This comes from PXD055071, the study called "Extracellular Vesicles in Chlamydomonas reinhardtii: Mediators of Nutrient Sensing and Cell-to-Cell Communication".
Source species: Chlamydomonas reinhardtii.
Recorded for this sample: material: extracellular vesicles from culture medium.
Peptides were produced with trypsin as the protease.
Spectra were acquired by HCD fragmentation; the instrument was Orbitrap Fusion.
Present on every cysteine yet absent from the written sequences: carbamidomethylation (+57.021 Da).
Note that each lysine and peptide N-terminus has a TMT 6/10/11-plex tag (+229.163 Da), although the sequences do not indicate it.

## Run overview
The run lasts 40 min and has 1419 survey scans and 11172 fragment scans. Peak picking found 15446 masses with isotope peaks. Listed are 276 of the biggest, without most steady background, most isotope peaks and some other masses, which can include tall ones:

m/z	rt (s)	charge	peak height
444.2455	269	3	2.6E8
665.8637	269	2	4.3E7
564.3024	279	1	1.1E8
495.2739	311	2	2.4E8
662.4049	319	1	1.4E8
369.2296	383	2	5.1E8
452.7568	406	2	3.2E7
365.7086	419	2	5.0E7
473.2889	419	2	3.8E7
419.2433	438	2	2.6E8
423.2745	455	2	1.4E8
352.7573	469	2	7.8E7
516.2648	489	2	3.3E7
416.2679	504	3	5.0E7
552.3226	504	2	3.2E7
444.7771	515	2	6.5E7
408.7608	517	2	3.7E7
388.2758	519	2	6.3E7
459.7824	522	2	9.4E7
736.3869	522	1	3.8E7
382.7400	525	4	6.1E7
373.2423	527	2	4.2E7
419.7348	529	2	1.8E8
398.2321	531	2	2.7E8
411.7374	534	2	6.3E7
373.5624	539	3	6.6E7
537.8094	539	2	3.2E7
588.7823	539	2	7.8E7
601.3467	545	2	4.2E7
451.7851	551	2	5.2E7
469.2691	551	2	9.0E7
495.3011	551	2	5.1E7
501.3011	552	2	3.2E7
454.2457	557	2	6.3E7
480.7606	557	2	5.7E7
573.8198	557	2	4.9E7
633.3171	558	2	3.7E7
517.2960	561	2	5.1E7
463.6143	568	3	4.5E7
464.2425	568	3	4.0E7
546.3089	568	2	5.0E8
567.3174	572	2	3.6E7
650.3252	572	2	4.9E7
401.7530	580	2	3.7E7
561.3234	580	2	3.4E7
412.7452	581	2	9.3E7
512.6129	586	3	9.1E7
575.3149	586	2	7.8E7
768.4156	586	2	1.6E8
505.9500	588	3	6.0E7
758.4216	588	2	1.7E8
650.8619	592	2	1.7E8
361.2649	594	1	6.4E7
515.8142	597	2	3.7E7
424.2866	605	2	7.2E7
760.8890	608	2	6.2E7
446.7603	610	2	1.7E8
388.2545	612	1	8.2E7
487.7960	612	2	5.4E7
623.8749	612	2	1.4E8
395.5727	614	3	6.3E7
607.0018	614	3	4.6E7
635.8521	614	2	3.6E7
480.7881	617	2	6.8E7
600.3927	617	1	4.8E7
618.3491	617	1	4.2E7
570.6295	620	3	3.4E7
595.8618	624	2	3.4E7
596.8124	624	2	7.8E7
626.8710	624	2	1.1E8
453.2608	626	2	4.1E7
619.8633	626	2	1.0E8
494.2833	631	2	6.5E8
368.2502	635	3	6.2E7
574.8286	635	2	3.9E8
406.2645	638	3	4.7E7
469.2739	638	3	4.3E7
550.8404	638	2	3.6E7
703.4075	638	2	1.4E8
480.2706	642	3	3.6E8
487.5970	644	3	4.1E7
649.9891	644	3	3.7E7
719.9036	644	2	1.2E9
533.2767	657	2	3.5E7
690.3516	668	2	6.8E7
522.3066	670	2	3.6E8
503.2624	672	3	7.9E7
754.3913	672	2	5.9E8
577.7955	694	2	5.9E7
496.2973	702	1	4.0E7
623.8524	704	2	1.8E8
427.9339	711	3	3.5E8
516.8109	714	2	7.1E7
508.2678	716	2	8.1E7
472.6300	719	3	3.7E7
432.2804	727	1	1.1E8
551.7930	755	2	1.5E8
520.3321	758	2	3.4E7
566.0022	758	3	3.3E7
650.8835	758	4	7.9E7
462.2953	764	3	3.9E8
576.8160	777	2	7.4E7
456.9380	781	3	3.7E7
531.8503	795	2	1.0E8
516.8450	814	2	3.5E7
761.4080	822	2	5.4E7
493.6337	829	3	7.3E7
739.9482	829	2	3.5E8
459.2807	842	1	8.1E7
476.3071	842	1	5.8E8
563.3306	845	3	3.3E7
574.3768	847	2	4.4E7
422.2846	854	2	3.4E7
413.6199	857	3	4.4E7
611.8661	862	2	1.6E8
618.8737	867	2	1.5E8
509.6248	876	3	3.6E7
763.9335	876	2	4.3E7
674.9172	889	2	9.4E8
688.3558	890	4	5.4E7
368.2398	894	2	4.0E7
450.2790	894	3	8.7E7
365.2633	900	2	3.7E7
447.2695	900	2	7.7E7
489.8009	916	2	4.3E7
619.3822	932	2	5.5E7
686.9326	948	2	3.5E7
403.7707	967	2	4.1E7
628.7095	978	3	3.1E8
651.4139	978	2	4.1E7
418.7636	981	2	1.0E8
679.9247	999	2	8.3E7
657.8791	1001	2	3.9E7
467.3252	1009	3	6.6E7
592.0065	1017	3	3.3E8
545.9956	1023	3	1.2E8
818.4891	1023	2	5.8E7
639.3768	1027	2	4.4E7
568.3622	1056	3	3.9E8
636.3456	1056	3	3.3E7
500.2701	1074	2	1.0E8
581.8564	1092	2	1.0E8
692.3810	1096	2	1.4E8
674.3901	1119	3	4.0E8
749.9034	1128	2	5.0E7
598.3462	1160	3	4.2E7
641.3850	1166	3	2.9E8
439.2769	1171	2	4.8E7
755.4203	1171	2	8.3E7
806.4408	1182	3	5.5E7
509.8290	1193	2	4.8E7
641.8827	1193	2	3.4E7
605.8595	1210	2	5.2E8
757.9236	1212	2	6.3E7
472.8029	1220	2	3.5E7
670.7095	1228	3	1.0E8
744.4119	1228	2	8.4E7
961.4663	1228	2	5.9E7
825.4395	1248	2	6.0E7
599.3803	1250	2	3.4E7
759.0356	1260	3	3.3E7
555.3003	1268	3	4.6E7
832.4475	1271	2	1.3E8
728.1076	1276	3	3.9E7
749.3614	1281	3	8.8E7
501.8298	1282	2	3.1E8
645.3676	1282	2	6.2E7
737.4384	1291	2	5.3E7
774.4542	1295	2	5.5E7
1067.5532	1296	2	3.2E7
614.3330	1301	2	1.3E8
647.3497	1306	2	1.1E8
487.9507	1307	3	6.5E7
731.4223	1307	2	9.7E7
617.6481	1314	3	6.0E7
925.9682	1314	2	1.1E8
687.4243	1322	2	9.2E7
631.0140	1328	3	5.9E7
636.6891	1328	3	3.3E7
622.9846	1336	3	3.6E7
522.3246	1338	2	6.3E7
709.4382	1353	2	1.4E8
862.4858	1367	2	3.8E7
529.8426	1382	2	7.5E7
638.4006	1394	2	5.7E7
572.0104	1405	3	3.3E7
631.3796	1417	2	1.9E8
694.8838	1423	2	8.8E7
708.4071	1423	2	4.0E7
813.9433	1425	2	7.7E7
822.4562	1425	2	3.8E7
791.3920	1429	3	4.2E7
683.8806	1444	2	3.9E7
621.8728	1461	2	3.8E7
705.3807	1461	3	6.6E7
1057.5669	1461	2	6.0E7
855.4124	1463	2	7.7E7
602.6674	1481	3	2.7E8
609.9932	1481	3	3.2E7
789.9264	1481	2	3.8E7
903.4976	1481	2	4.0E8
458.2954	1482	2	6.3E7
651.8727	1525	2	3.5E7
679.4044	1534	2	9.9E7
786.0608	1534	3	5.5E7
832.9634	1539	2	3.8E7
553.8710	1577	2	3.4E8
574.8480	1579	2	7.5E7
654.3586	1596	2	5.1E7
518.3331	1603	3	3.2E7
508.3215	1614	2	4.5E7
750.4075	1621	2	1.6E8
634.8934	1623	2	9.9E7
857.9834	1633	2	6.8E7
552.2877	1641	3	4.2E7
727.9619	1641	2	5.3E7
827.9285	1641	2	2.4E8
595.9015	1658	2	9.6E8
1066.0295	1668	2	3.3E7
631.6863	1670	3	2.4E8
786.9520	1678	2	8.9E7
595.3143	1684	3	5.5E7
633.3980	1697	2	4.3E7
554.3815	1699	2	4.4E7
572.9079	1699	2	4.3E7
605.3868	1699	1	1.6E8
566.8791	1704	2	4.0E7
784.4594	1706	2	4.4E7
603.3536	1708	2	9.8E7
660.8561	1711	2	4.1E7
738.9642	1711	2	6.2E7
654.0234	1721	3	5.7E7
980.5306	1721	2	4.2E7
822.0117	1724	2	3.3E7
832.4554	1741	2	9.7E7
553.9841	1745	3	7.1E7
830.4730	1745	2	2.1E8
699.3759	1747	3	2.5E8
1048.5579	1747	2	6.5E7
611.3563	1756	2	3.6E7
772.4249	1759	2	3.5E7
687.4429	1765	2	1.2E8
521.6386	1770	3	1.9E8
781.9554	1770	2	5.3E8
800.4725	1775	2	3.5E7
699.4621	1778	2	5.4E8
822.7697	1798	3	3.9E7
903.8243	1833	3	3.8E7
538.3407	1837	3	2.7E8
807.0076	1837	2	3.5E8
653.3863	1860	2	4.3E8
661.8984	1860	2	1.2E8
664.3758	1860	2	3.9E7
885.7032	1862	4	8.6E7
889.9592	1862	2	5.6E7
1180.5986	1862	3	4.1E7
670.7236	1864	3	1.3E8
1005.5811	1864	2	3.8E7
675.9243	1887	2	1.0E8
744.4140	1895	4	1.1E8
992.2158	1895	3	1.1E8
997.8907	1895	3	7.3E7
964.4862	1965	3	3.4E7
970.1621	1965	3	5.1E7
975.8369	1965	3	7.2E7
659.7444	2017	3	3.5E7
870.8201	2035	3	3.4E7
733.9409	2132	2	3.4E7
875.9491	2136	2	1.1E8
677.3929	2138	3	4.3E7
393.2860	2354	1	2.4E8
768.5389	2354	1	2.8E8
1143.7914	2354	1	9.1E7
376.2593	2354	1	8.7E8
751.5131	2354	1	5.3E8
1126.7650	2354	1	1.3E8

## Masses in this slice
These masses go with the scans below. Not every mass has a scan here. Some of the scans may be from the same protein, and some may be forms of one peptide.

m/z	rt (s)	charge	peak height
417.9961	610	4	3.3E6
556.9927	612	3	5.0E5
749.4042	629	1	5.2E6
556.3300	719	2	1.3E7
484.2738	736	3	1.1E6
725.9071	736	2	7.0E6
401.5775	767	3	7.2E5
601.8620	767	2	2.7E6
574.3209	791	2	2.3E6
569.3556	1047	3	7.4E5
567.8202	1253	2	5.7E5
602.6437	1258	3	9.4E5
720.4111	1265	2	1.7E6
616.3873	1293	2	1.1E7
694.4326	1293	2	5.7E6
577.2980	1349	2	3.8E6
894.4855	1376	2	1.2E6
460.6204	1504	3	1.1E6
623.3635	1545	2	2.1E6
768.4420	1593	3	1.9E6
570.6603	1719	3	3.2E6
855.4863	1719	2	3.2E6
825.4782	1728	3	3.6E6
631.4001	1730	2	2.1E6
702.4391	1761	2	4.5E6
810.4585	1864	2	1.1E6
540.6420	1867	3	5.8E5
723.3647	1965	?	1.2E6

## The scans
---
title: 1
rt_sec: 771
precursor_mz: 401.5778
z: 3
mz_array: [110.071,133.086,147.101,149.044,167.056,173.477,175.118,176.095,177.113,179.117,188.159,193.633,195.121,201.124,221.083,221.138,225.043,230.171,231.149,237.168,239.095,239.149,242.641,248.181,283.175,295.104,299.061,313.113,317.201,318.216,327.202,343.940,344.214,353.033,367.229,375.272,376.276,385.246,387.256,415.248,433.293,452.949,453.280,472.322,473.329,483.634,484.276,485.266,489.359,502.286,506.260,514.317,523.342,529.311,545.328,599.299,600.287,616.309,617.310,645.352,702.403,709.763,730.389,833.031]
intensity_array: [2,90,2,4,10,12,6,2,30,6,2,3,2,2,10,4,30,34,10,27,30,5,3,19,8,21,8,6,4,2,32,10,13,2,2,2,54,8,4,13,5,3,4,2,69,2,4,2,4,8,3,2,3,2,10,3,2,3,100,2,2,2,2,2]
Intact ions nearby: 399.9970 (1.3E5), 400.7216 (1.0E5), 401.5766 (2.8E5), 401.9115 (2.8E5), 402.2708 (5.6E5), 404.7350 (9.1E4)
Peaks accounted for:
| m/z | ion |
|---|---|
| 230.171 | cleaved tag |
| 237.168 | y2^2 |
| 344.214 | b1 |
| 376.276 | y1 |
| 387.256 | a2 |
| 415.248 | b2 |
| 473.329 | y2 |
| 484.276 | b3-H2O |
| 502.286 | b3 |
| 599.299 | b4-H2O |
| 600.287 | b4-NH3 |
| 617.310 | b4 |
| 702.403 | a5 |
| 730.389 | b5 |
Leading candidate: NASDLPK
Assignment confidence: very strong, 98%
Could also be: none found
From: Elongation factor Tu, chloroplastic (CHLRE_12g516200v5, A8JHX9)

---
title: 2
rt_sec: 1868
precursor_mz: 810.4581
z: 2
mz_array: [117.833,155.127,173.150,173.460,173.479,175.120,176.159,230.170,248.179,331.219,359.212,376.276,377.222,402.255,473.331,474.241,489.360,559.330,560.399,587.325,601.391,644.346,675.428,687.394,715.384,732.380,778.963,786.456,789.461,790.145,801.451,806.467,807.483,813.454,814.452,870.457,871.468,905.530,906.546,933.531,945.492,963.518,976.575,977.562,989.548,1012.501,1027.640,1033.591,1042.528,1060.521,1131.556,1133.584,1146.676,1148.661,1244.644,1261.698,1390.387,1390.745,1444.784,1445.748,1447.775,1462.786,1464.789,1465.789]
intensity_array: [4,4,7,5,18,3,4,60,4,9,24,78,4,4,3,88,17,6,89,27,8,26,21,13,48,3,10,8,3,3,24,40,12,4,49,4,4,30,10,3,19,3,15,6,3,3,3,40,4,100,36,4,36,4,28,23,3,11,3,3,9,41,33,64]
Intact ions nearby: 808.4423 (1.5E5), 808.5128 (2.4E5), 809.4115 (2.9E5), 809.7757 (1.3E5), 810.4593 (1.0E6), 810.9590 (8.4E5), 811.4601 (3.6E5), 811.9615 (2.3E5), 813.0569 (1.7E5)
Peaks accounted for:
| m/z | ion |
|---|---|
| 230.170 | cleaved tag |
| 331.219 | a1 |
| 359.212 | b1 |
| 376.276 | y1 |
| 474.241 | b2 |
| 489.360 | y2 |
| 559.330 | a3 |
| 560.399 | y3 |
| 587.325 | b3 |
| 644.346 | b4 |
| 675.428 | y4 |
| 715.384 | b5 |
| 786.456 | a6 |
| 801.451 | p-H2O^2 |
| 806.467 | y5 |
| 814.452 | b6 |
| 905.530 | y6 |
| 945.492 | b7 |
| 976.575 | y7 |
| 1033.591 | y8 |
| 1060.521 | b8 |
| 1131.556 | b9 |
| 1146.676 | y9 |
| 1244.644 | b10 |
| 1261.698 | y10 |
Leading candidate: EDLGAVMDAIK
Assignment confidence: very strong, 99%
Could also be: none found
From: threonine synthase (CHLRE_10g451900v5, A8HZZ1)

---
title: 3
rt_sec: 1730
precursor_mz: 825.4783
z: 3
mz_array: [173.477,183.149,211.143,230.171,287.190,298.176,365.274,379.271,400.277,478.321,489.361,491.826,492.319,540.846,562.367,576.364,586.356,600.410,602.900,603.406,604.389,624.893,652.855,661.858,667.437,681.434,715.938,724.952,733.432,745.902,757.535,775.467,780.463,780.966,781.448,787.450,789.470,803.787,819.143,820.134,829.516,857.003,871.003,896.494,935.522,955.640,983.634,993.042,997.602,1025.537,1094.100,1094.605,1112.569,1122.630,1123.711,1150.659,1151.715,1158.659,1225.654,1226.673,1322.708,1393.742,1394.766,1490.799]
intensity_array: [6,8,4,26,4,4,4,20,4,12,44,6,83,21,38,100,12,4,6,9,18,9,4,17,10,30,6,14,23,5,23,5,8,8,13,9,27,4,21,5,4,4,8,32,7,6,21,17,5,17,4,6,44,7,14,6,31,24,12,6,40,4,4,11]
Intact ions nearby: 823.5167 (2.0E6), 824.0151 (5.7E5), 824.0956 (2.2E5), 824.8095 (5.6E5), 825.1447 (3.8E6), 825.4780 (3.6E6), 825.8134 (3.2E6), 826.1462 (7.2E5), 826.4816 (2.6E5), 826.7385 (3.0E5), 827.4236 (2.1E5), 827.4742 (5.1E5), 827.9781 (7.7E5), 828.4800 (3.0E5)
Peaks accounted for:
| m/z | ion |
|---|---|
| 183.149 | internal PL-CO |
| 211.143 | internal PL |
| 230.171 | cleaved tag |
| 287.190 | b1 |
| 298.176 | internal PLS |
| 379.271 | b3^2 |
| 400.277 | b2 |
| 489.361 | y2 |
| 492.319 | b5^2 |
| 540.846 | b6^2 |
| 576.364 | b7^2 |
| 604.389 | y3 |
| 624.893 | b8^2 |
| 652.855 | y9-H2O^2 |
| 661.858 | y9^2 |
| 681.434 | b9^2 |
| 715.938 | b10-H2O^2 |
| 724.952 | b10^2 |
| 733.432 | y4 |
| 745.902 | y11^2 |
| 757.535 | b3 |
| 780.463 | b11-H2O^2 |
| 780.966 | b11-H2O^2 isotope |
| 789.470 | b11^2 |
| 819.143 | p-H2O^3 |
| 871.003 | b12^2 |
| 896.494 | y5 |
| 935.522 | b13^2 |
| 955.640 | a5 |
| 983.634 | b5 |
| 993.042 | b14^2 |
| 1025.537 | y6 |
| 1112.569 | y7 |
| 1151.715 | b7 |
| 1225.654 | y8 |
| 1322.708 | y9 |
| 1393.742 | y10 |
| 1490.799 | y11 |
Leading candidate: GLKPEPAPLSEYEDKL at M+1
Assignment confidence: very strong, 99%
Could also be: none found
From: Elongation factor Tu, chloroplastic (CHLRE_12g516200v5, A8JHX9)

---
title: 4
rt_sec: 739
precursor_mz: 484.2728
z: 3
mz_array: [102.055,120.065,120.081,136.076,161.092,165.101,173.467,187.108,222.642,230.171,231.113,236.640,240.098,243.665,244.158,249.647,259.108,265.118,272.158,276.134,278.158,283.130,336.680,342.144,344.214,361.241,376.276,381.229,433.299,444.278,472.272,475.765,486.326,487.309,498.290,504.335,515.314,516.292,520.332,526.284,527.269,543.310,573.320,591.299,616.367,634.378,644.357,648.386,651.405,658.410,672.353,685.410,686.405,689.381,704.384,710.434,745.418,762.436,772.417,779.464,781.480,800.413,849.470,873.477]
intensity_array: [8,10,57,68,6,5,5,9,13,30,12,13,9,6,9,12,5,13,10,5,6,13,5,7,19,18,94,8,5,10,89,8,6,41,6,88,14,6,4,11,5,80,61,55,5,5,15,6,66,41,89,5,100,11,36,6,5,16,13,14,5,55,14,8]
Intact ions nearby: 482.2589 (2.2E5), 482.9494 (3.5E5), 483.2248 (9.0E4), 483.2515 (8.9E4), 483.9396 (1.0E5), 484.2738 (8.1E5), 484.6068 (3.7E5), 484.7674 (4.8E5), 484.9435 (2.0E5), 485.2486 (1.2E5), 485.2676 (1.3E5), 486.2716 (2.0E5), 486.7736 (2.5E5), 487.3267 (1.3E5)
Peaks accounted for:
| m/z | ion |
|---|---|
| 102.055 | imm(E) |
| 120.081 | imm(F) |
| 230.171 | cleaved tag |
| 244.158 | y2-NH3^2 |
| 276.134 | internal QF |
| 344.214 | b1 |
| 376.276 | y1 |
| 444.278 | a2 |
| 472.272 | b2 |
| 486.326 | y2-H2O |
| 487.309 | y2-NH3 |
| 504.335 | y2 |
| 515.314 | a3 |
| 526.284 | b3-NH3 |
| 543.310 | b3 |
| 634.378 | y3-NH3 |
| 644.357 | a4 |
| 651.405 | y3 |
| 672.353 | b4 |
| 762.436 | y4-NH3 |
| 772.417 | a5 |
| 779.464 | y4 |
| 800.413 | b5 |
Leading candidate: NQAEQFQK
Assignment confidence: very strong, 99%
Could also be: none found
From: Uncharacterized protein (CHLRE_04g225900v5, A8IT75)

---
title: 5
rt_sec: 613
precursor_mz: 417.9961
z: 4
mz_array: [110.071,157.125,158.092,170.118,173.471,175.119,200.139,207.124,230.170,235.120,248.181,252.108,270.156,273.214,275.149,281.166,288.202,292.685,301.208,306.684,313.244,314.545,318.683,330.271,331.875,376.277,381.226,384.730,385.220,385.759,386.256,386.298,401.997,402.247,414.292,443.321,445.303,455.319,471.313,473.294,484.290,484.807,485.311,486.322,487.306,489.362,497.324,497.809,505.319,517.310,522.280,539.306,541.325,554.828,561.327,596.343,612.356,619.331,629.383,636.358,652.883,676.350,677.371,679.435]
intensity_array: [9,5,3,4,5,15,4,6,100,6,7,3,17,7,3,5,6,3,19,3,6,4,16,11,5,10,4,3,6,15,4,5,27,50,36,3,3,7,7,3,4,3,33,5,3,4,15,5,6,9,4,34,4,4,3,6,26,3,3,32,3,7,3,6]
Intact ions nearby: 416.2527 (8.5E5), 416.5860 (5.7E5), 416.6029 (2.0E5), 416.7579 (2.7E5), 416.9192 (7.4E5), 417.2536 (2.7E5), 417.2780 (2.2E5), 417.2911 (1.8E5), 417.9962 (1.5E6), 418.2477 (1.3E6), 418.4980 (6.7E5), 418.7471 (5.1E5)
Peaks accounted for:
| m/z | ion |
|---|---|
| 110.071 | imm(H) |
| 158.092 | y1-NH3 |
| 175.119 | y1 |
| 207.124 | internal PH-CO |
| 230.170 | cleaved tag |
| 235.120 | internal PH |
| 252.108 | internal HN |
| 270.156 | y4^2 |
| 273.214 | a1 |
| 288.202 | y2 |
| 301.208 | b1 |
| 318.683 | y5^2 |
| 331.875 | y6^3 |
| 385.220 | y3-NH3 |
| 386.298 | a2 |
| 401.997 | p-CH4SO^4 |
| 402.247 | y3 |
| 414.292 | b2 |
| 455.319 | internal KP |
| 473.294 | internal DK |
| 517.310 | b5^2 |
| 522.280 | y4-NH3 |
| 539.306 | y4 |
| 554.828 | y7^2 |
| 561.327 | b3 |
| 612.356 | b4-CH4SO |
| 619.331 | y5-NH3 |
| 636.358 | y5 |
| 676.350 | b4 |
Leading candidate: ALM(ox)DKPHNIR
Assignment confidence: very strong, 99%
Could also be: none found
From: Elongation factor Tu, chloroplastic (CHLRE_12g516200v5, A8JHX9)

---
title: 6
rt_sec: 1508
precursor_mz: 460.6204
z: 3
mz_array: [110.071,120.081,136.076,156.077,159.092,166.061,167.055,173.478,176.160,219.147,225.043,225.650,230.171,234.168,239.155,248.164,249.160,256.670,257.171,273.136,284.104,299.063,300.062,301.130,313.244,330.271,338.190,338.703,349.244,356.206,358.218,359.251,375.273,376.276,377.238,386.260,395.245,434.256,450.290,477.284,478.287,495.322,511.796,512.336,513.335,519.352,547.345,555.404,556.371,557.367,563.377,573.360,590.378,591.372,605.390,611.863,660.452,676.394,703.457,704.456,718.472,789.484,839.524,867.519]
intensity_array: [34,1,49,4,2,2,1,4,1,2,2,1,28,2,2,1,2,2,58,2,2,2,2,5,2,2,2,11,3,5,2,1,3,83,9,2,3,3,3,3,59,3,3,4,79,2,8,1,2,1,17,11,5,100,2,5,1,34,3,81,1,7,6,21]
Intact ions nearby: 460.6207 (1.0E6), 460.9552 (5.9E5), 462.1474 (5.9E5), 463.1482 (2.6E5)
Peaks accounted for:
| m/z | ion |
|---|---|
| 110.071 | imm(H) |
| 120.081 | imm(F) |
| 136.076 | imm(Y) |
| 230.171 | cleaved tag |
| 257.171 | y2^2 |
| 273.136 | internal YH-CO |
| 301.130 | internal YH |
| 338.703 | y3^2 |
| 349.244 | a1 |
| 359.251 | y1-NH3 |
| 376.276 | y1 |
| 377.238 | b1 |
| 395.245 | y4^2 |
| 450.290 | a2 |
| 478.287 | b2 |
| 495.322 | y2-H2O |
| 513.335 | y2 |
| 563.377 | a3 |
| 573.360 | b3-H2O |
| 591.372 | b3 |
| 676.394 | y3 |
| 704.456 | b4 |
| 789.484 | y4 |
| 839.524 | a5 |
| 867.519 | b5 |
Leading candidate: FTILYHK
Assignment confidence: very strong, 99%
Could also be: none found
From: Transmembrane 9 superfamily member (CHLRE_10g439850v5, A8IIL1)

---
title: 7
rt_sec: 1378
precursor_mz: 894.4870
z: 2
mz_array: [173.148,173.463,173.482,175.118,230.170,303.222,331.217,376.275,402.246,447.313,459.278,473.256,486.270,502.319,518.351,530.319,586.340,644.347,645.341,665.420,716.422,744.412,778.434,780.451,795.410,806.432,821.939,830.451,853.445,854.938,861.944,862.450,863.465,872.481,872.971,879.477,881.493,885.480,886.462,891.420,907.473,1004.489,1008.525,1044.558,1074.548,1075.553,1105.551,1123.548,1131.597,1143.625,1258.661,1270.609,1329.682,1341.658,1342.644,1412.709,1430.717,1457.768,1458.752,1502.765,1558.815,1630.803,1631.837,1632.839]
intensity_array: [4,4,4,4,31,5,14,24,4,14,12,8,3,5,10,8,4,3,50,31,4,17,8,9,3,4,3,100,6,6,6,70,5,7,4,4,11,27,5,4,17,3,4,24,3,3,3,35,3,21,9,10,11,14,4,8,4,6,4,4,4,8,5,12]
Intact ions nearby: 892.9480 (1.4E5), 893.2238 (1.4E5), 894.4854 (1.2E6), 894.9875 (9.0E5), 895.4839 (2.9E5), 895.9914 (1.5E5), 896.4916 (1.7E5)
Peaks accounted for:
| m/z | ion |
|---|---|
| 230.170 | cleaved tag |
| 303.222 | a1 |
| 331.217 | b1 |
| 376.275 | y1 |
| 447.313 | y2 |
| 459.278 | b2 |
| 502.319 | a3 |
| 518.351 | y3 |
| 530.319 | b3 |
| 645.341 | b4 |
| 665.420 | y4 |
| 744.412 | b5 |
| 780.451 | y5 |
| 879.477 | a6 |
| 881.493 | y6 |
| 885.480 | p-H2O^2 |
| 907.473 | b6 |
| 1008.525 | b7 |
| 1044.558 | y7 |
| 1105.551 | b8-H2O |
| 1123.548 | b8 |
| 1143.625 | y8 |
| 1258.661 | y9 |
| 1270.609 | b9 |
| 1329.682 | y10 |
| 1341.658 | b10 |
| 1412.709 | b11 |
| 1457.768 | y11 |
Leading candidate: TQADVYTDFAAK
Assignment confidence: very strong, 99%
Could also be: none found
From: Uncharacterized protein (CHLRE_01g043800v5, A0A2K3E7K8)

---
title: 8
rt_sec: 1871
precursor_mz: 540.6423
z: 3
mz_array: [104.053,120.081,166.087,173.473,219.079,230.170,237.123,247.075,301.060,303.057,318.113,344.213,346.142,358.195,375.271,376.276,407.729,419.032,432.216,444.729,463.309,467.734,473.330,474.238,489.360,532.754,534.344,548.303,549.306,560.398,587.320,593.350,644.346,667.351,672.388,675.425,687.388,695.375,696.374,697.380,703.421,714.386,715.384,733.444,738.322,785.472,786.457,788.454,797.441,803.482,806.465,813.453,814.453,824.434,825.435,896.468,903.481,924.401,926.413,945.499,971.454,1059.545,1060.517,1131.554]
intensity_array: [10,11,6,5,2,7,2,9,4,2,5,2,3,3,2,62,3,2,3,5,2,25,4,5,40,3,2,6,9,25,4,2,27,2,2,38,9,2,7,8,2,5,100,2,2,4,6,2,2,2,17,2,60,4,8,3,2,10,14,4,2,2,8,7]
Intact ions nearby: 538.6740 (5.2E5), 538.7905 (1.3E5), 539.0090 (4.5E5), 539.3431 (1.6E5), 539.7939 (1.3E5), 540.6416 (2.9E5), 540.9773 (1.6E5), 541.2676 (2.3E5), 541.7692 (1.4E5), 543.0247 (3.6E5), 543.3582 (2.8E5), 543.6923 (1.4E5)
The same neutral mass as scan 2, in a different charge state and at about the same time. The peaks in common include that scan's b7, b8, b9, y1, y2, y3, y4 and y5.
Peaks accounted for:
| m/z | ion |
|---|---|
| 104.053 | imm(M) |
| 219.079 | internal MD-CO |
| 230.170 | cleaved tag |
| 247.075 | internal MD |
| 318.113 | internal MDA |
| 346.142 | internal VMD |
| 376.276 | y1 |
| 474.238 | b2 |
| 489.360 | y2 |
| 560.398 | y3 |
| 587.320 | b3 |
| 644.346 | b4 |
| 675.425 | y4 |
| 687.388 | a5 |
| 715.384 | b5 |
| 786.457 | a6 |
| 788.454 | y5-H2O |
| 806.465 | y5 |
| 814.453 | b6 |
| 945.499 | b7 |
| 1060.517 | b8 |
| 1131.554 | b9 |
Leading candidate: EDLGAVMDAIK
Assignment confidence: very strong, 99%
Could also be: none found
From: threonine synthase (CHLRE_10g451900v5, A8HZZ1)

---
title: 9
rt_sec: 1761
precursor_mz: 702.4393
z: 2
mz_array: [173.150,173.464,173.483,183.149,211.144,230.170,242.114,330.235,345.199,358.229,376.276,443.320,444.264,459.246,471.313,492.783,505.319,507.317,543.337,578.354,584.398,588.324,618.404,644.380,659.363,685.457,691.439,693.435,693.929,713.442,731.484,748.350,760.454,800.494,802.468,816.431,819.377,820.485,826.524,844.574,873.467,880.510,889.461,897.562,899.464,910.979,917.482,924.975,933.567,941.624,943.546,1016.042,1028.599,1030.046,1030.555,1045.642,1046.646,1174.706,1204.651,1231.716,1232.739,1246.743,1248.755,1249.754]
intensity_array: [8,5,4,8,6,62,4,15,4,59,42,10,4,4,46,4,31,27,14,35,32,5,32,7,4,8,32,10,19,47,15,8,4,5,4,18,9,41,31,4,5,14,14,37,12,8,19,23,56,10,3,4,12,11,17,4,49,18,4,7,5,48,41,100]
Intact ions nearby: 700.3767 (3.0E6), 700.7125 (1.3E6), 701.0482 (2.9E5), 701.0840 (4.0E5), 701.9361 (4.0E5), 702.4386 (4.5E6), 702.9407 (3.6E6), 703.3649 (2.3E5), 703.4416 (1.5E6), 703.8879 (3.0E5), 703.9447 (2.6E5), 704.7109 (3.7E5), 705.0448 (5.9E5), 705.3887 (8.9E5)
Peaks accounted for:
| m/z | ion |
|---|---|
| 230.170 | cleaved tag |
| 330.235 | a1 |
| 358.229 | b1 |
| 376.276 | y1 |
| 443.320 | a2 |
| 471.313 | b2 |
| 507.317 | y2 |
| 578.354 | y3 |
| 584.398 | b3 |
| 691.439 | y4 |
| 693.435 | p-H2O^2 |
| 693.929 | p-NH3^2 |
| 713.442 | b4 |
| 802.468 | y5-H2O |
| 820.485 | y5 |
| 826.524 | b5 |
| 897.562 | b6 |
| 933.567 | y6 |
| 1028.599 | b7 |
| 1046.646 | y7 |
Leading candidate: QIIELAMK
Assignment confidence: very strong, 99%
Could also be: none found
From: Elongation factor Tu, chloroplastic (CHLRE_12g516200v5, A8JHX9)

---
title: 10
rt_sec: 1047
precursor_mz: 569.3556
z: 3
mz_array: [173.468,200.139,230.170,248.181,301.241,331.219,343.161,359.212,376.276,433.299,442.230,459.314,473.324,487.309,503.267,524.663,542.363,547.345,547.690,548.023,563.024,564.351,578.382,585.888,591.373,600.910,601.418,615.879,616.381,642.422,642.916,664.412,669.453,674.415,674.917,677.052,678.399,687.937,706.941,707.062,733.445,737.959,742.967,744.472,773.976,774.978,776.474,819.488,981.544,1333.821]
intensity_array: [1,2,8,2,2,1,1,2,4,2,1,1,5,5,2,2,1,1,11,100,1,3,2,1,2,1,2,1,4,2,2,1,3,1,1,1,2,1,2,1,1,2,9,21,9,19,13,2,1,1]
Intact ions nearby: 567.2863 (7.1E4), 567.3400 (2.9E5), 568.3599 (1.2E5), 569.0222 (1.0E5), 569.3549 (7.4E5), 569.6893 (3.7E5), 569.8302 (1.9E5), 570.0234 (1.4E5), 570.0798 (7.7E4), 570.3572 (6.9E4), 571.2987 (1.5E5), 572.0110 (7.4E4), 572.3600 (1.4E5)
Peaks accounted for: no assignments
Leading candidate: unassigned

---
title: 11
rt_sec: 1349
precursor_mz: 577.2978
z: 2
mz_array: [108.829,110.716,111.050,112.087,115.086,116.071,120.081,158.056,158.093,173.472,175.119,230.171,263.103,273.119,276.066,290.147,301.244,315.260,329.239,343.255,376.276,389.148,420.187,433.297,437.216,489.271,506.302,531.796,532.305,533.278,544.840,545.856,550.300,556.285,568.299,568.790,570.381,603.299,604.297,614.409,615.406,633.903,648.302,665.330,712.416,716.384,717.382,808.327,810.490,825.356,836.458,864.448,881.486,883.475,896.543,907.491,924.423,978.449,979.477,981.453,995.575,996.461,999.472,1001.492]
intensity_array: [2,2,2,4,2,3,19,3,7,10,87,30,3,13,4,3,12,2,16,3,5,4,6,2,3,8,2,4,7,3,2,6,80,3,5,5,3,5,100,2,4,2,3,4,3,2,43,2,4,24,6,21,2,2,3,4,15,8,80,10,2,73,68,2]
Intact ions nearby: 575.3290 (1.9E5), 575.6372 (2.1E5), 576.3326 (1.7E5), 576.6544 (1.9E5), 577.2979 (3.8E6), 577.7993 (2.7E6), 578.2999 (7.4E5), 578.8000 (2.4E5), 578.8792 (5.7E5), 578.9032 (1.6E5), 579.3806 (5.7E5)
Peaks accounted for:
| m/z | ion |
|---|---|
| 112.087 | imm(R-NH3) |
| 120.081 | imm(F) |
| 158.093 | y1-NH3 |
| 175.119 | y1 |
| 230.171 | cleaved tag |
| 263.103 | internal FD |
| 273.119 | y2-NH3 |
| 276.066 | internal CD |
| 290.147 | y2 |
| 301.244 | a1 |
| 329.239 | b1 |
| 389.148 | internal CDL |
| 420.187 | y3-NH3 |
| 437.216 | y3 |
| 489.271 | b2 |
| 533.278 | y4-NH3 |
| 550.300 | y4 |
| 568.299 | p-H2O^2 |
| 568.790 | p-NH3^2 |
| 604.297 | b3 |
| 648.302 | y5-NH3 |
| 665.330 | y5 |
| 717.382 | b4 |
| 808.327 | y6-NH3 |
| 825.356 | y6 |
| 836.458 | a5 |
| 864.448 | b5 |
| 979.477 | b6 |
Leading candidate: VCDLFDR
Assignment confidence: very strong, 99%
Could also be: none found
From: Adenylosuccinate synthetase, chloroplastic (PURA, A8IW34)

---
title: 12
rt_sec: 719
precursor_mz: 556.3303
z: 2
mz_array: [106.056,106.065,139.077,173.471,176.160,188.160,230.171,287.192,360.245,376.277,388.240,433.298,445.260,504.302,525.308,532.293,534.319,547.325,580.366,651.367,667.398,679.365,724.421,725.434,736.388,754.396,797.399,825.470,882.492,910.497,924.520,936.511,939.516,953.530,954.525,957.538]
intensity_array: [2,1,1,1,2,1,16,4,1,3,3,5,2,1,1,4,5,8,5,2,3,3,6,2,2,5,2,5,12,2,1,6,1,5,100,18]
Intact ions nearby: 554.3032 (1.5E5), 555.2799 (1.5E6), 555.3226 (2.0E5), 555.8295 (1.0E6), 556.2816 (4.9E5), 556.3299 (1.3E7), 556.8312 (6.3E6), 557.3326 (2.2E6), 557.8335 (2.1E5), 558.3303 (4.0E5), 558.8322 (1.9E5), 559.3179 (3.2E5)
Peaks accounted for:
| m/z | ion |
|---|---|
| 230.171 | cleaved tag |
| 287.192 | b1 |
| 360.245 | a2 |
| 376.277 | y1 |
| 388.240 | b2 |
| 433.298 | y2 |
| 445.260 | b3 |
| 504.302 | a4 |
| 532.293 | b4 |
| 547.325 | p-H2O^2 |
| 580.366 | y3 |
| 651.367 | a5 |
| 667.398 | y4 |
| 679.365 | b5 |
| 724.421 | y5 |
| 736.388 | b6 |
| 825.470 | y6 |
Leading candidate: GTGSFGK
Assignment confidence: very strong, 99%
Could also be: none found
From: Ribosomal protein L37 (CHLRE_10g430400v5, A8IBG1)

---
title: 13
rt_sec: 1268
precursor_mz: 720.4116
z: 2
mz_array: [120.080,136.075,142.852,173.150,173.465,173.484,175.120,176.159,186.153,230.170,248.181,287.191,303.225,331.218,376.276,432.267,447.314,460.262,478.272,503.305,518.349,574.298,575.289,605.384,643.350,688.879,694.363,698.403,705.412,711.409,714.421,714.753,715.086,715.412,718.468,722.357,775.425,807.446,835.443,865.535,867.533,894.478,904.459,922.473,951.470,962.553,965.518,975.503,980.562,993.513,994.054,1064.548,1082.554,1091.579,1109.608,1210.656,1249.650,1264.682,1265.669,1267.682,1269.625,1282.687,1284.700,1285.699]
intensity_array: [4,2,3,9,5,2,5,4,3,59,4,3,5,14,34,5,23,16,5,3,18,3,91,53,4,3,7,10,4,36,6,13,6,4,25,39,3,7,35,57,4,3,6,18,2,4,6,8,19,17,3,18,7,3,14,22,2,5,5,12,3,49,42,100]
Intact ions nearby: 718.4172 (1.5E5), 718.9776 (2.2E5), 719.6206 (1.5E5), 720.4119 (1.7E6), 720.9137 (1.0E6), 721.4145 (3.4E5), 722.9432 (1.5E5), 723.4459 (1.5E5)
Peaks accounted for:
| m/z | ion |
|---|---|
| 120.080 | imm(F) |
| 230.170 | cleaved tag |
| 303.225 | a1 |
| 331.218 | b1 |
| 376.276 | y1 |
| 432.267 | a2 |
| 447.314 | y2 |
| 460.262 | b2 |
| 518.349 | y3 |
| 575.289 | b3 |
| 605.384 | y4 |
| 694.363 | a4 |
| 711.409 | p-H2O^2 |
| 718.468 | y5 |
| 722.357 | b4 |
| 807.446 | a5 |
| 835.443 | b5 |
| 865.535 | y6 |
| 894.478 | a6 |
| 904.459 | b6-H2O |
| 922.473 | b6 |
| 962.553 | y7-H2O |
| 965.518 | a7 |
| 975.503 | b7-H2O |
| 980.562 | y7 |
| 993.513 | b7 |
| 1064.548 | b8 |
| 1109.608 | y8 |
Leading candidate: TEDFISAAK
Assignment confidence: very strong, 99%
Could also be: none found
From: Aconitase/3-isopropylmalate dehydratase large subunit alpha/beta/alpha domain-containing protein (CHLRE_01g004500v5, A8JG03)

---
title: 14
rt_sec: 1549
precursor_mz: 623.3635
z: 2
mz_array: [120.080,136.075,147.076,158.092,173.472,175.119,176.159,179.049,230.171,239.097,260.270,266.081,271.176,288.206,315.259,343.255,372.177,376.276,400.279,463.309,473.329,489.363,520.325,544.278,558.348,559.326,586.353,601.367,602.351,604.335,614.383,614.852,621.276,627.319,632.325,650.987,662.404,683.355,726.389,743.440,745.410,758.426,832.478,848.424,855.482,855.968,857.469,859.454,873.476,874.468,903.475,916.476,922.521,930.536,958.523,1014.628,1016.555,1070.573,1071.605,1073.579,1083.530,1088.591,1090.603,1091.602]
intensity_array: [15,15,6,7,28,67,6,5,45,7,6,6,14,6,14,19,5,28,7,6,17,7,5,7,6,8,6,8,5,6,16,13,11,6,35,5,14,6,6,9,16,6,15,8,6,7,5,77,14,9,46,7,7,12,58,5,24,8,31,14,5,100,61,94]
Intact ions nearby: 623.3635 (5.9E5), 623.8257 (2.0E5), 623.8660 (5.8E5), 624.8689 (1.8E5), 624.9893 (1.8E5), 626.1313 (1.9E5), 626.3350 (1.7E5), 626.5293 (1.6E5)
Peaks accounted for:
| m/z | ion |
|---|---|
| 158.092 | y1-NH3 |
| 175.119 | y1 |
| 230.171 | cleaved tag |
| 271.176 | y2-NH3 |
| 288.206 | y2 |
| 315.259 | a1 |
| 343.255 | b1 |
| 604.335 | a3 |
| 614.852 | p-NH3^2 |
| 632.325 | b3 |
| 743.440 | y6 |
| 745.410 | b4 |
| 859.454 | b5 |
| 903.475 | y7 |
| 958.523 | b6 |
| 1071.605 | b7 |
Leading candidate: LCELNVLR
Assignment confidence: very strong, 99%
Could also be: none found
From: Carbonic anhydrase (CHLRE_13g607350v5, A0A2K3D1I6)

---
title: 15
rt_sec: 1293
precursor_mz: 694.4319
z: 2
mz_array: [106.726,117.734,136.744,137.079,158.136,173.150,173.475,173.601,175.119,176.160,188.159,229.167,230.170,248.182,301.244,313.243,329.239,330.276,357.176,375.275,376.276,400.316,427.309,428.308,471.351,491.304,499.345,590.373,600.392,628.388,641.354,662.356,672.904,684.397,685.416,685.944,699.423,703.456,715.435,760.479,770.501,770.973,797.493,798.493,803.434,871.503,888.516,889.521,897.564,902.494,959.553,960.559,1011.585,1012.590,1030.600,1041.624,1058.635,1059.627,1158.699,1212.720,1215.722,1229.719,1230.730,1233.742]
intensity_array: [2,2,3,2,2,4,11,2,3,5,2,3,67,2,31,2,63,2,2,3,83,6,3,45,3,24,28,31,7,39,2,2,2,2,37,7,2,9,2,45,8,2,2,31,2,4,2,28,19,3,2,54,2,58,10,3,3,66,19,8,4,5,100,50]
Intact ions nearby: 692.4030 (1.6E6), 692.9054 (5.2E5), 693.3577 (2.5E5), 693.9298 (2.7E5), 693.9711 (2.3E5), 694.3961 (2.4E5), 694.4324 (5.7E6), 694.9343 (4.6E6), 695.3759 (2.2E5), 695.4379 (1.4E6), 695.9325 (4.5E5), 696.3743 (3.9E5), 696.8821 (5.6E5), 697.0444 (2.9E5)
Peaks accounted for:
| m/z | ion |
|---|---|
| 230.170 | cleaved tag |
| 301.244 | a1 |
| 329.239 | b1 |
| 357.176 | internal VAEG |
| 376.276 | y1 |
| 400.316 | a2 |
| 428.308 | b2 |
| 471.351 | a3 |
| 491.304 | y2 |
| 499.345 | b3 |
| 590.373 | y3 |
| 600.392 | a4 |
| 628.388 | b4 |
| 685.416 | b5 |
| 703.456 | y4 |
| 760.479 | y5 |
| 770.501 | a6 |
| 798.493 | b6 |
| 871.503 | y6-H2O |
| 889.521 | y6 |
| 897.564 | b7 |
| 960.559 | y7 |
| 1012.590 | b8 |
| 1041.624 | y8-H2O |
| 1059.627 | y8 |
Leading candidate: VVAEGIVDK
Assignment confidence: very strong, 99%
Could also be: none found
From: Uncharacterized protein (CHLRE_16g695050v5, A0A2K3CS97)

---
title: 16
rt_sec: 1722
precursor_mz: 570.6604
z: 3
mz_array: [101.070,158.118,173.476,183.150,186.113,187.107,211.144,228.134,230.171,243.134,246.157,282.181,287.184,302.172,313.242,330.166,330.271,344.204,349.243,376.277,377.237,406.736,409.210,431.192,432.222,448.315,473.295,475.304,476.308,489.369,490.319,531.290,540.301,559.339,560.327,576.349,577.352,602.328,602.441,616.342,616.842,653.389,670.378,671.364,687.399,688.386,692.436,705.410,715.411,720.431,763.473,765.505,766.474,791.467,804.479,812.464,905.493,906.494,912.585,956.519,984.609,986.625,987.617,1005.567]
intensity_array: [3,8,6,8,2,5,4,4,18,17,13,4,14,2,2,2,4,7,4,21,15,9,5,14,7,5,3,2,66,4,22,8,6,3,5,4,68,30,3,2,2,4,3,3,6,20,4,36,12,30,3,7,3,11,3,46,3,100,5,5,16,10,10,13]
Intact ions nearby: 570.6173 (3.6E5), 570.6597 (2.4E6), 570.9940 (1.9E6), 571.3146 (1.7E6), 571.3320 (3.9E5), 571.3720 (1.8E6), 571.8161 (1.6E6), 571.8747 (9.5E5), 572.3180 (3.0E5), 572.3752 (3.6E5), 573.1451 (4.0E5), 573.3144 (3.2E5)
Peaks accounted for:
| m/z | ion |
|---|---|
| 101.070 | imm(Q) |
| 228.134 | internal VQ |
| 230.171 | cleaved tag |
| 344.204 | y4-H2O^2 |
| 349.243 | a1 |
| 376.277 | y1 |
| 377.237 | b1 |
| 431.192 | internal PFAD |
| 448.315 | a2 |
| 473.295 | y2-NH3 |
| 476.308 | b2 |
| 490.319 | y2 |
| 559.339 | y3-H2O |
| 560.327 | y3-NH3 |
| 577.352 | y3 |
| 687.399 | y4-H2O |
| 688.386 | y4-NH3 |
| 692.436 | a4 |
| 705.410 | y4 |
| 720.431 | b4 |
| 763.473 | a5 |
| 791.467 | b5 |
| 804.479 | y5 |
| 906.494 | b6 |
| 1005.567 | b7 |
Leading candidate: FVPFADVQSNK
Assignment confidence: very strong, 99%
Could also be: none found
From: threonine synthase (CHLRE_10g451900v5, A8HZZ1)

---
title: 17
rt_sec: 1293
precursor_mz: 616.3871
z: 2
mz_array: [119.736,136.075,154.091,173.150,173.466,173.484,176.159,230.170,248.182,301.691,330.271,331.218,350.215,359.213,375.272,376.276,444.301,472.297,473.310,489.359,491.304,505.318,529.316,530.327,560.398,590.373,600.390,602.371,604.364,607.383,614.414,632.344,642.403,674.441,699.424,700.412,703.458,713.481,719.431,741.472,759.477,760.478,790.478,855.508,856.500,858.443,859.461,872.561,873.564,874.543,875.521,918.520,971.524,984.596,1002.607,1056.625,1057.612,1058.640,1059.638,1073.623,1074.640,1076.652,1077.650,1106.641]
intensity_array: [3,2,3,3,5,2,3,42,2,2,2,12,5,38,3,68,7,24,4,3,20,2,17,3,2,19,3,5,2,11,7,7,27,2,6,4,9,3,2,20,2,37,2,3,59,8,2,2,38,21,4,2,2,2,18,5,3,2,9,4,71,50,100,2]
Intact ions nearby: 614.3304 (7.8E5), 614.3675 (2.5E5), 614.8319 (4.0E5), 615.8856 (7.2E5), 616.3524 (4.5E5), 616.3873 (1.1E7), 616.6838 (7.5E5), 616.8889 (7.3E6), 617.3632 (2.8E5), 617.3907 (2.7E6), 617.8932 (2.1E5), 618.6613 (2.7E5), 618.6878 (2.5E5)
Peaks accounted for:
| m/z | ion |
|---|---|
| 230.170 | cleaved tag |
| 331.218 | a1 |
| 359.213 | b1 |
| 376.276 | y1 |
| 444.301 | a2 |
| 472.297 | b2 |
| 491.304 | y2 |
| 529.316 | b3 |
| 590.373 | y3 |
| 607.383 | p-H2O^2 |
| 642.403 | b4 |
| 703.458 | y4 |
| 713.481 | a5 |
| 741.472 | b5 |
| 760.478 | y5 |
| 856.500 | b6 |
| 873.564 | y6 |
Leading candidate: ELGLVDK
Assignment confidence: very strong, 99%
Could also be: none found
From: threonine synthase (CHLRE_10g451900v5, A8HZZ1)

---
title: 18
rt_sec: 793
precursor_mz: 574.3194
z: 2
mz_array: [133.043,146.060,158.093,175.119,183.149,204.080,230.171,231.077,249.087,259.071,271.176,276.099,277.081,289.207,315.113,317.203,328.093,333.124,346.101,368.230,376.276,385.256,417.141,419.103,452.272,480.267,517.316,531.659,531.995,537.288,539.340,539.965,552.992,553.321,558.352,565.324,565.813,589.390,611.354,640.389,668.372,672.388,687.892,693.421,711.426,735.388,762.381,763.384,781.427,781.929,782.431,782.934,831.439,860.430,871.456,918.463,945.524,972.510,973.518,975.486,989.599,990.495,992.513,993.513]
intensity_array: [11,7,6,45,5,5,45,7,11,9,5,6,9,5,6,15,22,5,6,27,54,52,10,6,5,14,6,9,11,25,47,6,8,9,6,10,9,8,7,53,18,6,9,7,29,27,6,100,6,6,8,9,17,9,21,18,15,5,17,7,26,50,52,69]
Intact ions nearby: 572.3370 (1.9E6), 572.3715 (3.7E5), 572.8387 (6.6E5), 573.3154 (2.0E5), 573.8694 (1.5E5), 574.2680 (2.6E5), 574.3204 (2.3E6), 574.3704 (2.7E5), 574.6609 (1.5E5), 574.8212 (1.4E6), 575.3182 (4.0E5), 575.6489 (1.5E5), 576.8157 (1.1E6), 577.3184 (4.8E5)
Peaks accounted for:
| m/z | ion |
|---|---|
| 158.093 | y1-NH3 |
| 175.119 | y1 |
| 230.171 | cleaved tag |
| 271.176 | y2-NH3 |
| 289.207 | a1 |
| 317.203 | b1 |
| 368.230 | y3-NH3 |
| 385.256 | y3 |
| 452.272 | a2 |
| 480.267 | b2 |
| 537.288 | b3 |
| 611.354 | y5 |
| 668.372 | y6 |
| 735.388 | a5 |
| 763.384 | b5 |
| 831.439 | y7 |
| 860.430 | b6 |
| 945.524 | a7 |
| 973.518 | b7 |
Leading candidate: SYGPEPLR
Assignment confidence: very strong, 99%
Could also be: none found
From: Ion transport domain-containing protein (CHLRE_02g112200v5, A0A2K3E314)

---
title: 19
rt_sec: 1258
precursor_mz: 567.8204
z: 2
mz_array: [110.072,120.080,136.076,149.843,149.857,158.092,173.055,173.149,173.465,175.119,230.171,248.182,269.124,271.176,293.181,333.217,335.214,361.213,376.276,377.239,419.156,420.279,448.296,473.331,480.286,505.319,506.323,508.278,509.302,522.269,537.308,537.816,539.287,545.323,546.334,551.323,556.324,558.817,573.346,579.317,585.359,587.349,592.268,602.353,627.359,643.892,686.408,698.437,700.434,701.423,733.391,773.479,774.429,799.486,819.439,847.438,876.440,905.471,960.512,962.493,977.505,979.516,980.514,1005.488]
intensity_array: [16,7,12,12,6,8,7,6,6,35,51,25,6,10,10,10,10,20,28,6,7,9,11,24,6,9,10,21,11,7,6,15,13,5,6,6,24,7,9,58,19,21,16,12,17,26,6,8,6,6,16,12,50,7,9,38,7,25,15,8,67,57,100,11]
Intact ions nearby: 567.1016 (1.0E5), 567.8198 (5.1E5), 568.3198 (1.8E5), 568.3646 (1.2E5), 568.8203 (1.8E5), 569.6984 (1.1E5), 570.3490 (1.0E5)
Peaks accounted for:
| m/z | ion |
|---|---|
| 120.080 | imm(F) |
| 158.092 | y1-NH3 |
| 175.119 | y1 |
| 230.171 | cleaved tag |
| 269.124 | internal PGN |
| 271.176 | y2-NH3 |
| 333.217 | a1 |
| 361.213 | b1 |
| 480.286 | a2 |
| 508.278 | b2 |
| 539.287 | y5-NH3 |
| 551.323 | a3 |
| 556.324 | y5 |
| 558.817 | p-H2O^2 |
| 579.317 | b3 |
| 627.359 | y6 |
| 733.391 | b5 |
| 774.429 | y7 |
| 819.439 | a6 |
| 847.438 | b6 |
| 960.512 | b7 |
Leading candidate: MFAPGNLR
Assignment confidence: very strong, 99%
Could also be: none found
From: Sedoheptulose-1,7-bisphosphatase, chloroplastic (CSBP, P46284)

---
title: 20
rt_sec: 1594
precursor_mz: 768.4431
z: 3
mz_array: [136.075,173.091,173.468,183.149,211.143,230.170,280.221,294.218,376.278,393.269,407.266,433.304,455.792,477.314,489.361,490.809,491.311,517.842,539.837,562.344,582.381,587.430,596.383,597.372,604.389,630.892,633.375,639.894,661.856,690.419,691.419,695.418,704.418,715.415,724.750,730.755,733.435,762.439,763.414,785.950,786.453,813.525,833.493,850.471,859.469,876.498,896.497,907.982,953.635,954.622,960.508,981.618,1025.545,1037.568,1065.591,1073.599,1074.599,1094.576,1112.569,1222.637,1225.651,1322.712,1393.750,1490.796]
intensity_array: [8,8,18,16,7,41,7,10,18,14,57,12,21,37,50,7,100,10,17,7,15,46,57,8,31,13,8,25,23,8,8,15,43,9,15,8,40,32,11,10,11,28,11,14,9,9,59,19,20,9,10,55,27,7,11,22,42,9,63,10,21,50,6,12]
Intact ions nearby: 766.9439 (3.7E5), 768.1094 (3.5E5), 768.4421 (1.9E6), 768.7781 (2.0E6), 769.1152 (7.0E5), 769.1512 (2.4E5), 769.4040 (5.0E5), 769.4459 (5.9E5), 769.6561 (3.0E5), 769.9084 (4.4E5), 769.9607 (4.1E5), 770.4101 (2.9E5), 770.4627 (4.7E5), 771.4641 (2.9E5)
Peaks accounted for:
| m/z | ion |
|---|---|
| 136.075 | imm(Y) |
| 183.149 | internal PL-CO |
| 211.143 | internal PL |
| 230.170 | cleaved tag |
| 294.218 | b1^2 |
| 407.266 | b3^2 |
| 455.792 | b4^2 |
| 489.361 | y2 |
| 491.311 | b5^2 |
| 539.837 | b6^2 |
| 587.430 | b1 |
| 596.383 | b7^2 |
| 604.389 | y3 |
| 630.892 | b8-H2O^2 |
| 639.894 | b8^2 |
| 661.856 | y9^2 |
| 695.418 | b9-H2O^2 |
| 704.418 | b9^2 |
| 715.415 | y4-H2O |
| 733.435 | y4 |
| 762.439 | p-H2O^3 |
| 785.950 | b10^2 |
| 786.453 | b10^2 isotope |
| 813.525 | b3 |
| 850.471 | b11^2 |
| 896.497 | y5 |
| 907.982 | b12^2 |
| 981.618 | b5 |
| 1025.545 | y6 |
| 1112.569 | y7 |
| 1225.651 | y8 |
| 1322.712 | y9 |
| 1393.750 | y10 |
| 1490.796 | y11 |
Leading candidate: KPEPAPLSEYEDKL
Assignment confidence: very strong, 99%
Could also be: none found
From: Elongation factor Tu, chloroplastic (CHLRE_12g516200v5, A8JHX9)

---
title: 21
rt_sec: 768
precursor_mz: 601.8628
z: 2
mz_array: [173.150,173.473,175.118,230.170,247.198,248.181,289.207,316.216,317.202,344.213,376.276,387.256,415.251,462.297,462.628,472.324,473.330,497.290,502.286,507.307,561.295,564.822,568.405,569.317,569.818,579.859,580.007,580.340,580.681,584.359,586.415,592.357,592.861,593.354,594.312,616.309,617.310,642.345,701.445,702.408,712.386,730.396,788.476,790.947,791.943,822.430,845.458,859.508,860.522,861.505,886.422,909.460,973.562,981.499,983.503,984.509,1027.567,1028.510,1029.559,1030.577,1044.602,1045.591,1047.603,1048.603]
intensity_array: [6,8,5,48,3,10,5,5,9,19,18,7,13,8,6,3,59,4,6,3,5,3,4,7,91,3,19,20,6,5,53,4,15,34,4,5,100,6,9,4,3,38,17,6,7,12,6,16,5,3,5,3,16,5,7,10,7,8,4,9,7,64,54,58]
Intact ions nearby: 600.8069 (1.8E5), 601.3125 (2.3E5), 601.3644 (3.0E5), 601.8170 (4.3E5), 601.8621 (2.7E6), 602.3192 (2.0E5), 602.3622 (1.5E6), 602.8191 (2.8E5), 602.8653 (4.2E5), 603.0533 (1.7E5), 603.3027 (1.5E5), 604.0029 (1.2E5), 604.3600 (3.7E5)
Same neutral mass as scan 1, in a different charge state and at about the same time. Shared peaks include that scan's b1, b2, b3, b4, b5, y1 and y2.
Peaks accounted for:
| m/z | ion |
|---|---|
| 230.170 | cleaved tag |
| 316.216 | a1 |
| 344.213 | b1 |
| 376.276 | y1 |
| 387.256 | a2 |
| 415.251 | b2 |
| 473.330 | y2 |
| 502.286 | b3 |
| 568.405 | y3-H2O |
| 586.415 | y3 |
| 592.861 | p-H2O^2 |
| 593.354 | p-NH3^2 |
| 617.310 | b4 |
| 701.445 | y4 |
| 712.386 | b5-H2O |
| 730.396 | b5 |
| 788.476 | y5 |
| 859.508 | y6 |
Leading candidate: NASDLPK
Assignment confidence: very strong, 99%
Could also be: none found
From: Elongation factor Tu, chloroplastic (CHLRE_12g516200v5, A8JHX9)

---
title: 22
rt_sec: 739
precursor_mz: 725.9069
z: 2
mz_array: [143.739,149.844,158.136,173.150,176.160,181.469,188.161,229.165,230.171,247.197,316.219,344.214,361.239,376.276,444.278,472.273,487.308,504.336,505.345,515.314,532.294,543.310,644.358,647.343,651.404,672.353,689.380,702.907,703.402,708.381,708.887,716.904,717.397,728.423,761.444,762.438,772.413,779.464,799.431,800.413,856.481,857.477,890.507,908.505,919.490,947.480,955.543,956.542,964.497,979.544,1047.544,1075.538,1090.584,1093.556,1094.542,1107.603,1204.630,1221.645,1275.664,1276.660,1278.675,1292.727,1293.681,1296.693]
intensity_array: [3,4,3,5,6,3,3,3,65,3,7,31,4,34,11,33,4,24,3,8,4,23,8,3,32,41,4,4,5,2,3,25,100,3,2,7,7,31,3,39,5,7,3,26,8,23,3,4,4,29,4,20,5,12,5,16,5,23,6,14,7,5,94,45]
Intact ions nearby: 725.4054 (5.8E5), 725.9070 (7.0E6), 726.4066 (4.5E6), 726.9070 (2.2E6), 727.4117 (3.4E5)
The same neutral mass as scan 4, in a different charge state and at about the same time. The peaks in common include scan 4's b2, b3, b4, b5, y1, y2, y3 and y4.
Peaks accounted for:
| m/z | ion |
|---|---|
| 230.171 | cleaved tag |
| 316.219 | a1 |
| 344.214 | b1 |
| 376.276 | y1 |
| 444.278 | a2 |
| 472.273 | b2 |
| 487.308 | y2-NH3 |
| 504.336 | y2 |
| 515.314 | a3 |
| 543.310 | b3 |
| 644.358 | a4 |
| 651.404 | y3 |
| 672.353 | b4 |
| 716.904 | p-H2O^2 |
| 717.397 | p-NH3^2 |
| 762.438 | y4-NH3 |
| 772.413 | a5 |
| 779.464 | y4 |
| 800.413 | b5 |
| 908.505 | y5 |
| 919.490 | a6 |
| 947.480 | b6 |
| 979.544 | y6 |
| 1047.544 | a7 |
| 1075.538 | b7 |
| 1090.584 | y7-NH3 |
| 1107.603 | y7 |
Leading candidate: NQAEQFQK
Assignment confidence: very strong, 99%
Could also be: none found
From: Uncharacterized protein (CHLRE_04g225900v5, A8IT75)

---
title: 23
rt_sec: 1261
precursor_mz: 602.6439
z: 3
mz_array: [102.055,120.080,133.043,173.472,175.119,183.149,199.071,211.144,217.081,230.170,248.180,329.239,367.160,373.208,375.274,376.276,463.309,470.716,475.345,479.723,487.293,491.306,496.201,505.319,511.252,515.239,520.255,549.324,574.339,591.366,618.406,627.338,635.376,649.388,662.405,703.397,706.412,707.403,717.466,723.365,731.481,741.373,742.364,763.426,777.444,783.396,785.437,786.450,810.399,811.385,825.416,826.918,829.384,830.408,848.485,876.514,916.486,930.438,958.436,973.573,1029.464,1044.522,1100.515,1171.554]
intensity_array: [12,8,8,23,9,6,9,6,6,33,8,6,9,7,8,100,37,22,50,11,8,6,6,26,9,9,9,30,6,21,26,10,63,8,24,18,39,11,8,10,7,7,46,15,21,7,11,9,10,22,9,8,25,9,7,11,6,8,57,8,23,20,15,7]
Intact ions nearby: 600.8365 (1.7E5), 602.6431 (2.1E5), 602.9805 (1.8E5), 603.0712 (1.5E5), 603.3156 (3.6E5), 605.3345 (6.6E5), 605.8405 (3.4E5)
Peaks accounted for:
| m/z | ion |
|---|---|
| 102.055 | imm(E) |
| 120.080 | imm(F) |
| 133.043 | imm(C(cam)) |
| 199.071 | internal SE-H2O |
| 217.081 | internal SE |
| 230.170 | cleaved tag |
| 376.276 | y1 |
| 475.345 | y2 |
| 627.338 | b3 |
| 635.376 | y3 |
| 706.412 | y4 |
| 742.364 | b4 |
| 777.444 | y5 |
| 811.385 | b5-H2O |
| 829.384 | b5 |
| 848.485 | y6 |
| 930.438 | a6 |
| 958.436 | b6 |
| 1029.464 | b7 |
| 1100.515 | b8 |
| 1171.554 | b9 |
Leading candidate: FSYDSEAAACVK
Assignment confidence: very strong, 99%
Could also be: none found
From: SRCR domain-containing protein (CHLRE_04g219050v5, A0A2K3DU40)

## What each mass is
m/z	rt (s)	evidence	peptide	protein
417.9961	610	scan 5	ALM(ox)DKPHNIR	Elongation factor Tu, chloroplastic (A8JHX9)
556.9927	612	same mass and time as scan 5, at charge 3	ALM(ox)DKPHNIR	Elongation factor Tu, chloroplastic (A8JHX9)
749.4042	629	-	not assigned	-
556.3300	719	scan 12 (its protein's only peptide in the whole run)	GTGSFGK	Ribosomal protein L37 (A8IBG1) (rests on one peptide)
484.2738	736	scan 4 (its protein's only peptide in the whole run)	NQAEQFQK	Uncharacterized protein (A8IT75) (rests on one peptide)
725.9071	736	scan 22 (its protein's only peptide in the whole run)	NQAEQFQK	Uncharacterized protein (A8IT75) (rests on one peptide)
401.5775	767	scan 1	NASDLPK	Elongation factor Tu, chloroplastic (A8JHX9)
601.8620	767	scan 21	NASDLPK	Elongation factor Tu, chloroplastic (A8JHX9)
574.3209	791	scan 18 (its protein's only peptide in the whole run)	SYGPEPLR	Ion transport domain-containing protein (A0A2K3E314) (rests on one peptide)
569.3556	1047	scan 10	not assigned	-
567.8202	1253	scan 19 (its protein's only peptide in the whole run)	MFAPGNLR	CSBP (rests on one peptide)
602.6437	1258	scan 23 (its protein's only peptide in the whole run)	FSYDSEAAACVK	SRCR domain-containing protein (A0A2K3DU40) (rests on one peptide)
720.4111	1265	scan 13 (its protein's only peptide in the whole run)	TEDFISAAK	Aconitase/3-isopropylmalate dehydratase large subunit alpha/beta/alpha domain-containing protein (A8JG03) (rests on one peptide)
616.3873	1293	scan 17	ELGLVDK	threonine synthase (A8HZZ1)
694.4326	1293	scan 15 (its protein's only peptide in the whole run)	VVAEGIVDK	Uncharacterized protein (A0A2K3CS97) (rests on one peptide)
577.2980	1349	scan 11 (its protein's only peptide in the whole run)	VCDLFDR	PURA (rests on one peptide)
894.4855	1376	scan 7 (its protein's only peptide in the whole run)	TQADVYTDFAAK	Uncharacterized protein (A0A2K3E7K8) (rests on one peptide)
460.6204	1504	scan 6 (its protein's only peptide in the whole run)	FTILYHK	Transmembrane 9 superfamily member (A8IIL1) (rests on one peptide)
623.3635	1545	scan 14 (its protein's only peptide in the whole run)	LCELNVLR	Carbonic anhydrase (A0A2K3D1I6) (rests on one peptide)
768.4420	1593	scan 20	KPEPAPLSEYEDKL	Elongation factor Tu, chloroplastic (A8JHX9)
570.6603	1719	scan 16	FVPFADVQSNK	threonine synthase (A8HZZ1)
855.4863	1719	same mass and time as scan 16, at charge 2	FVPFADVQSNK	threonine synthase (A8HZZ1)
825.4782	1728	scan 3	GLKPEPAPLSEYEDKL at M+1	Elongation factor Tu, chloroplastic (A8JHX9)
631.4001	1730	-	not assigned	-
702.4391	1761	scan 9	QIIELAMK	Elongation factor Tu, chloroplastic (A8JHX9)
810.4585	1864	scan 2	EDLGAVMDAIK	threonine synthase (A8HZZ1)
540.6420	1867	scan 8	EDLGAVMDAIK	threonine synthase (A8HZZ1)
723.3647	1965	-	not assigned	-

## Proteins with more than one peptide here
- Scans 1, 3, 5, 9, 20 and 21: 5 peptides of Elongation factor Tu, chloroplastic (CHLRE_12g516200v5, A8JHX9). These scans cover residues 11-20, 281-288, 499-505 and 830-845 of its 845 residues.
- Scans 2, 8, 16 and 17: 3 peptides of threonine synthase (CHLRE_10g451900v5, A8HZZ1). These scans cover residues 49-59, 322-328 and 483-493 of its 498 residues.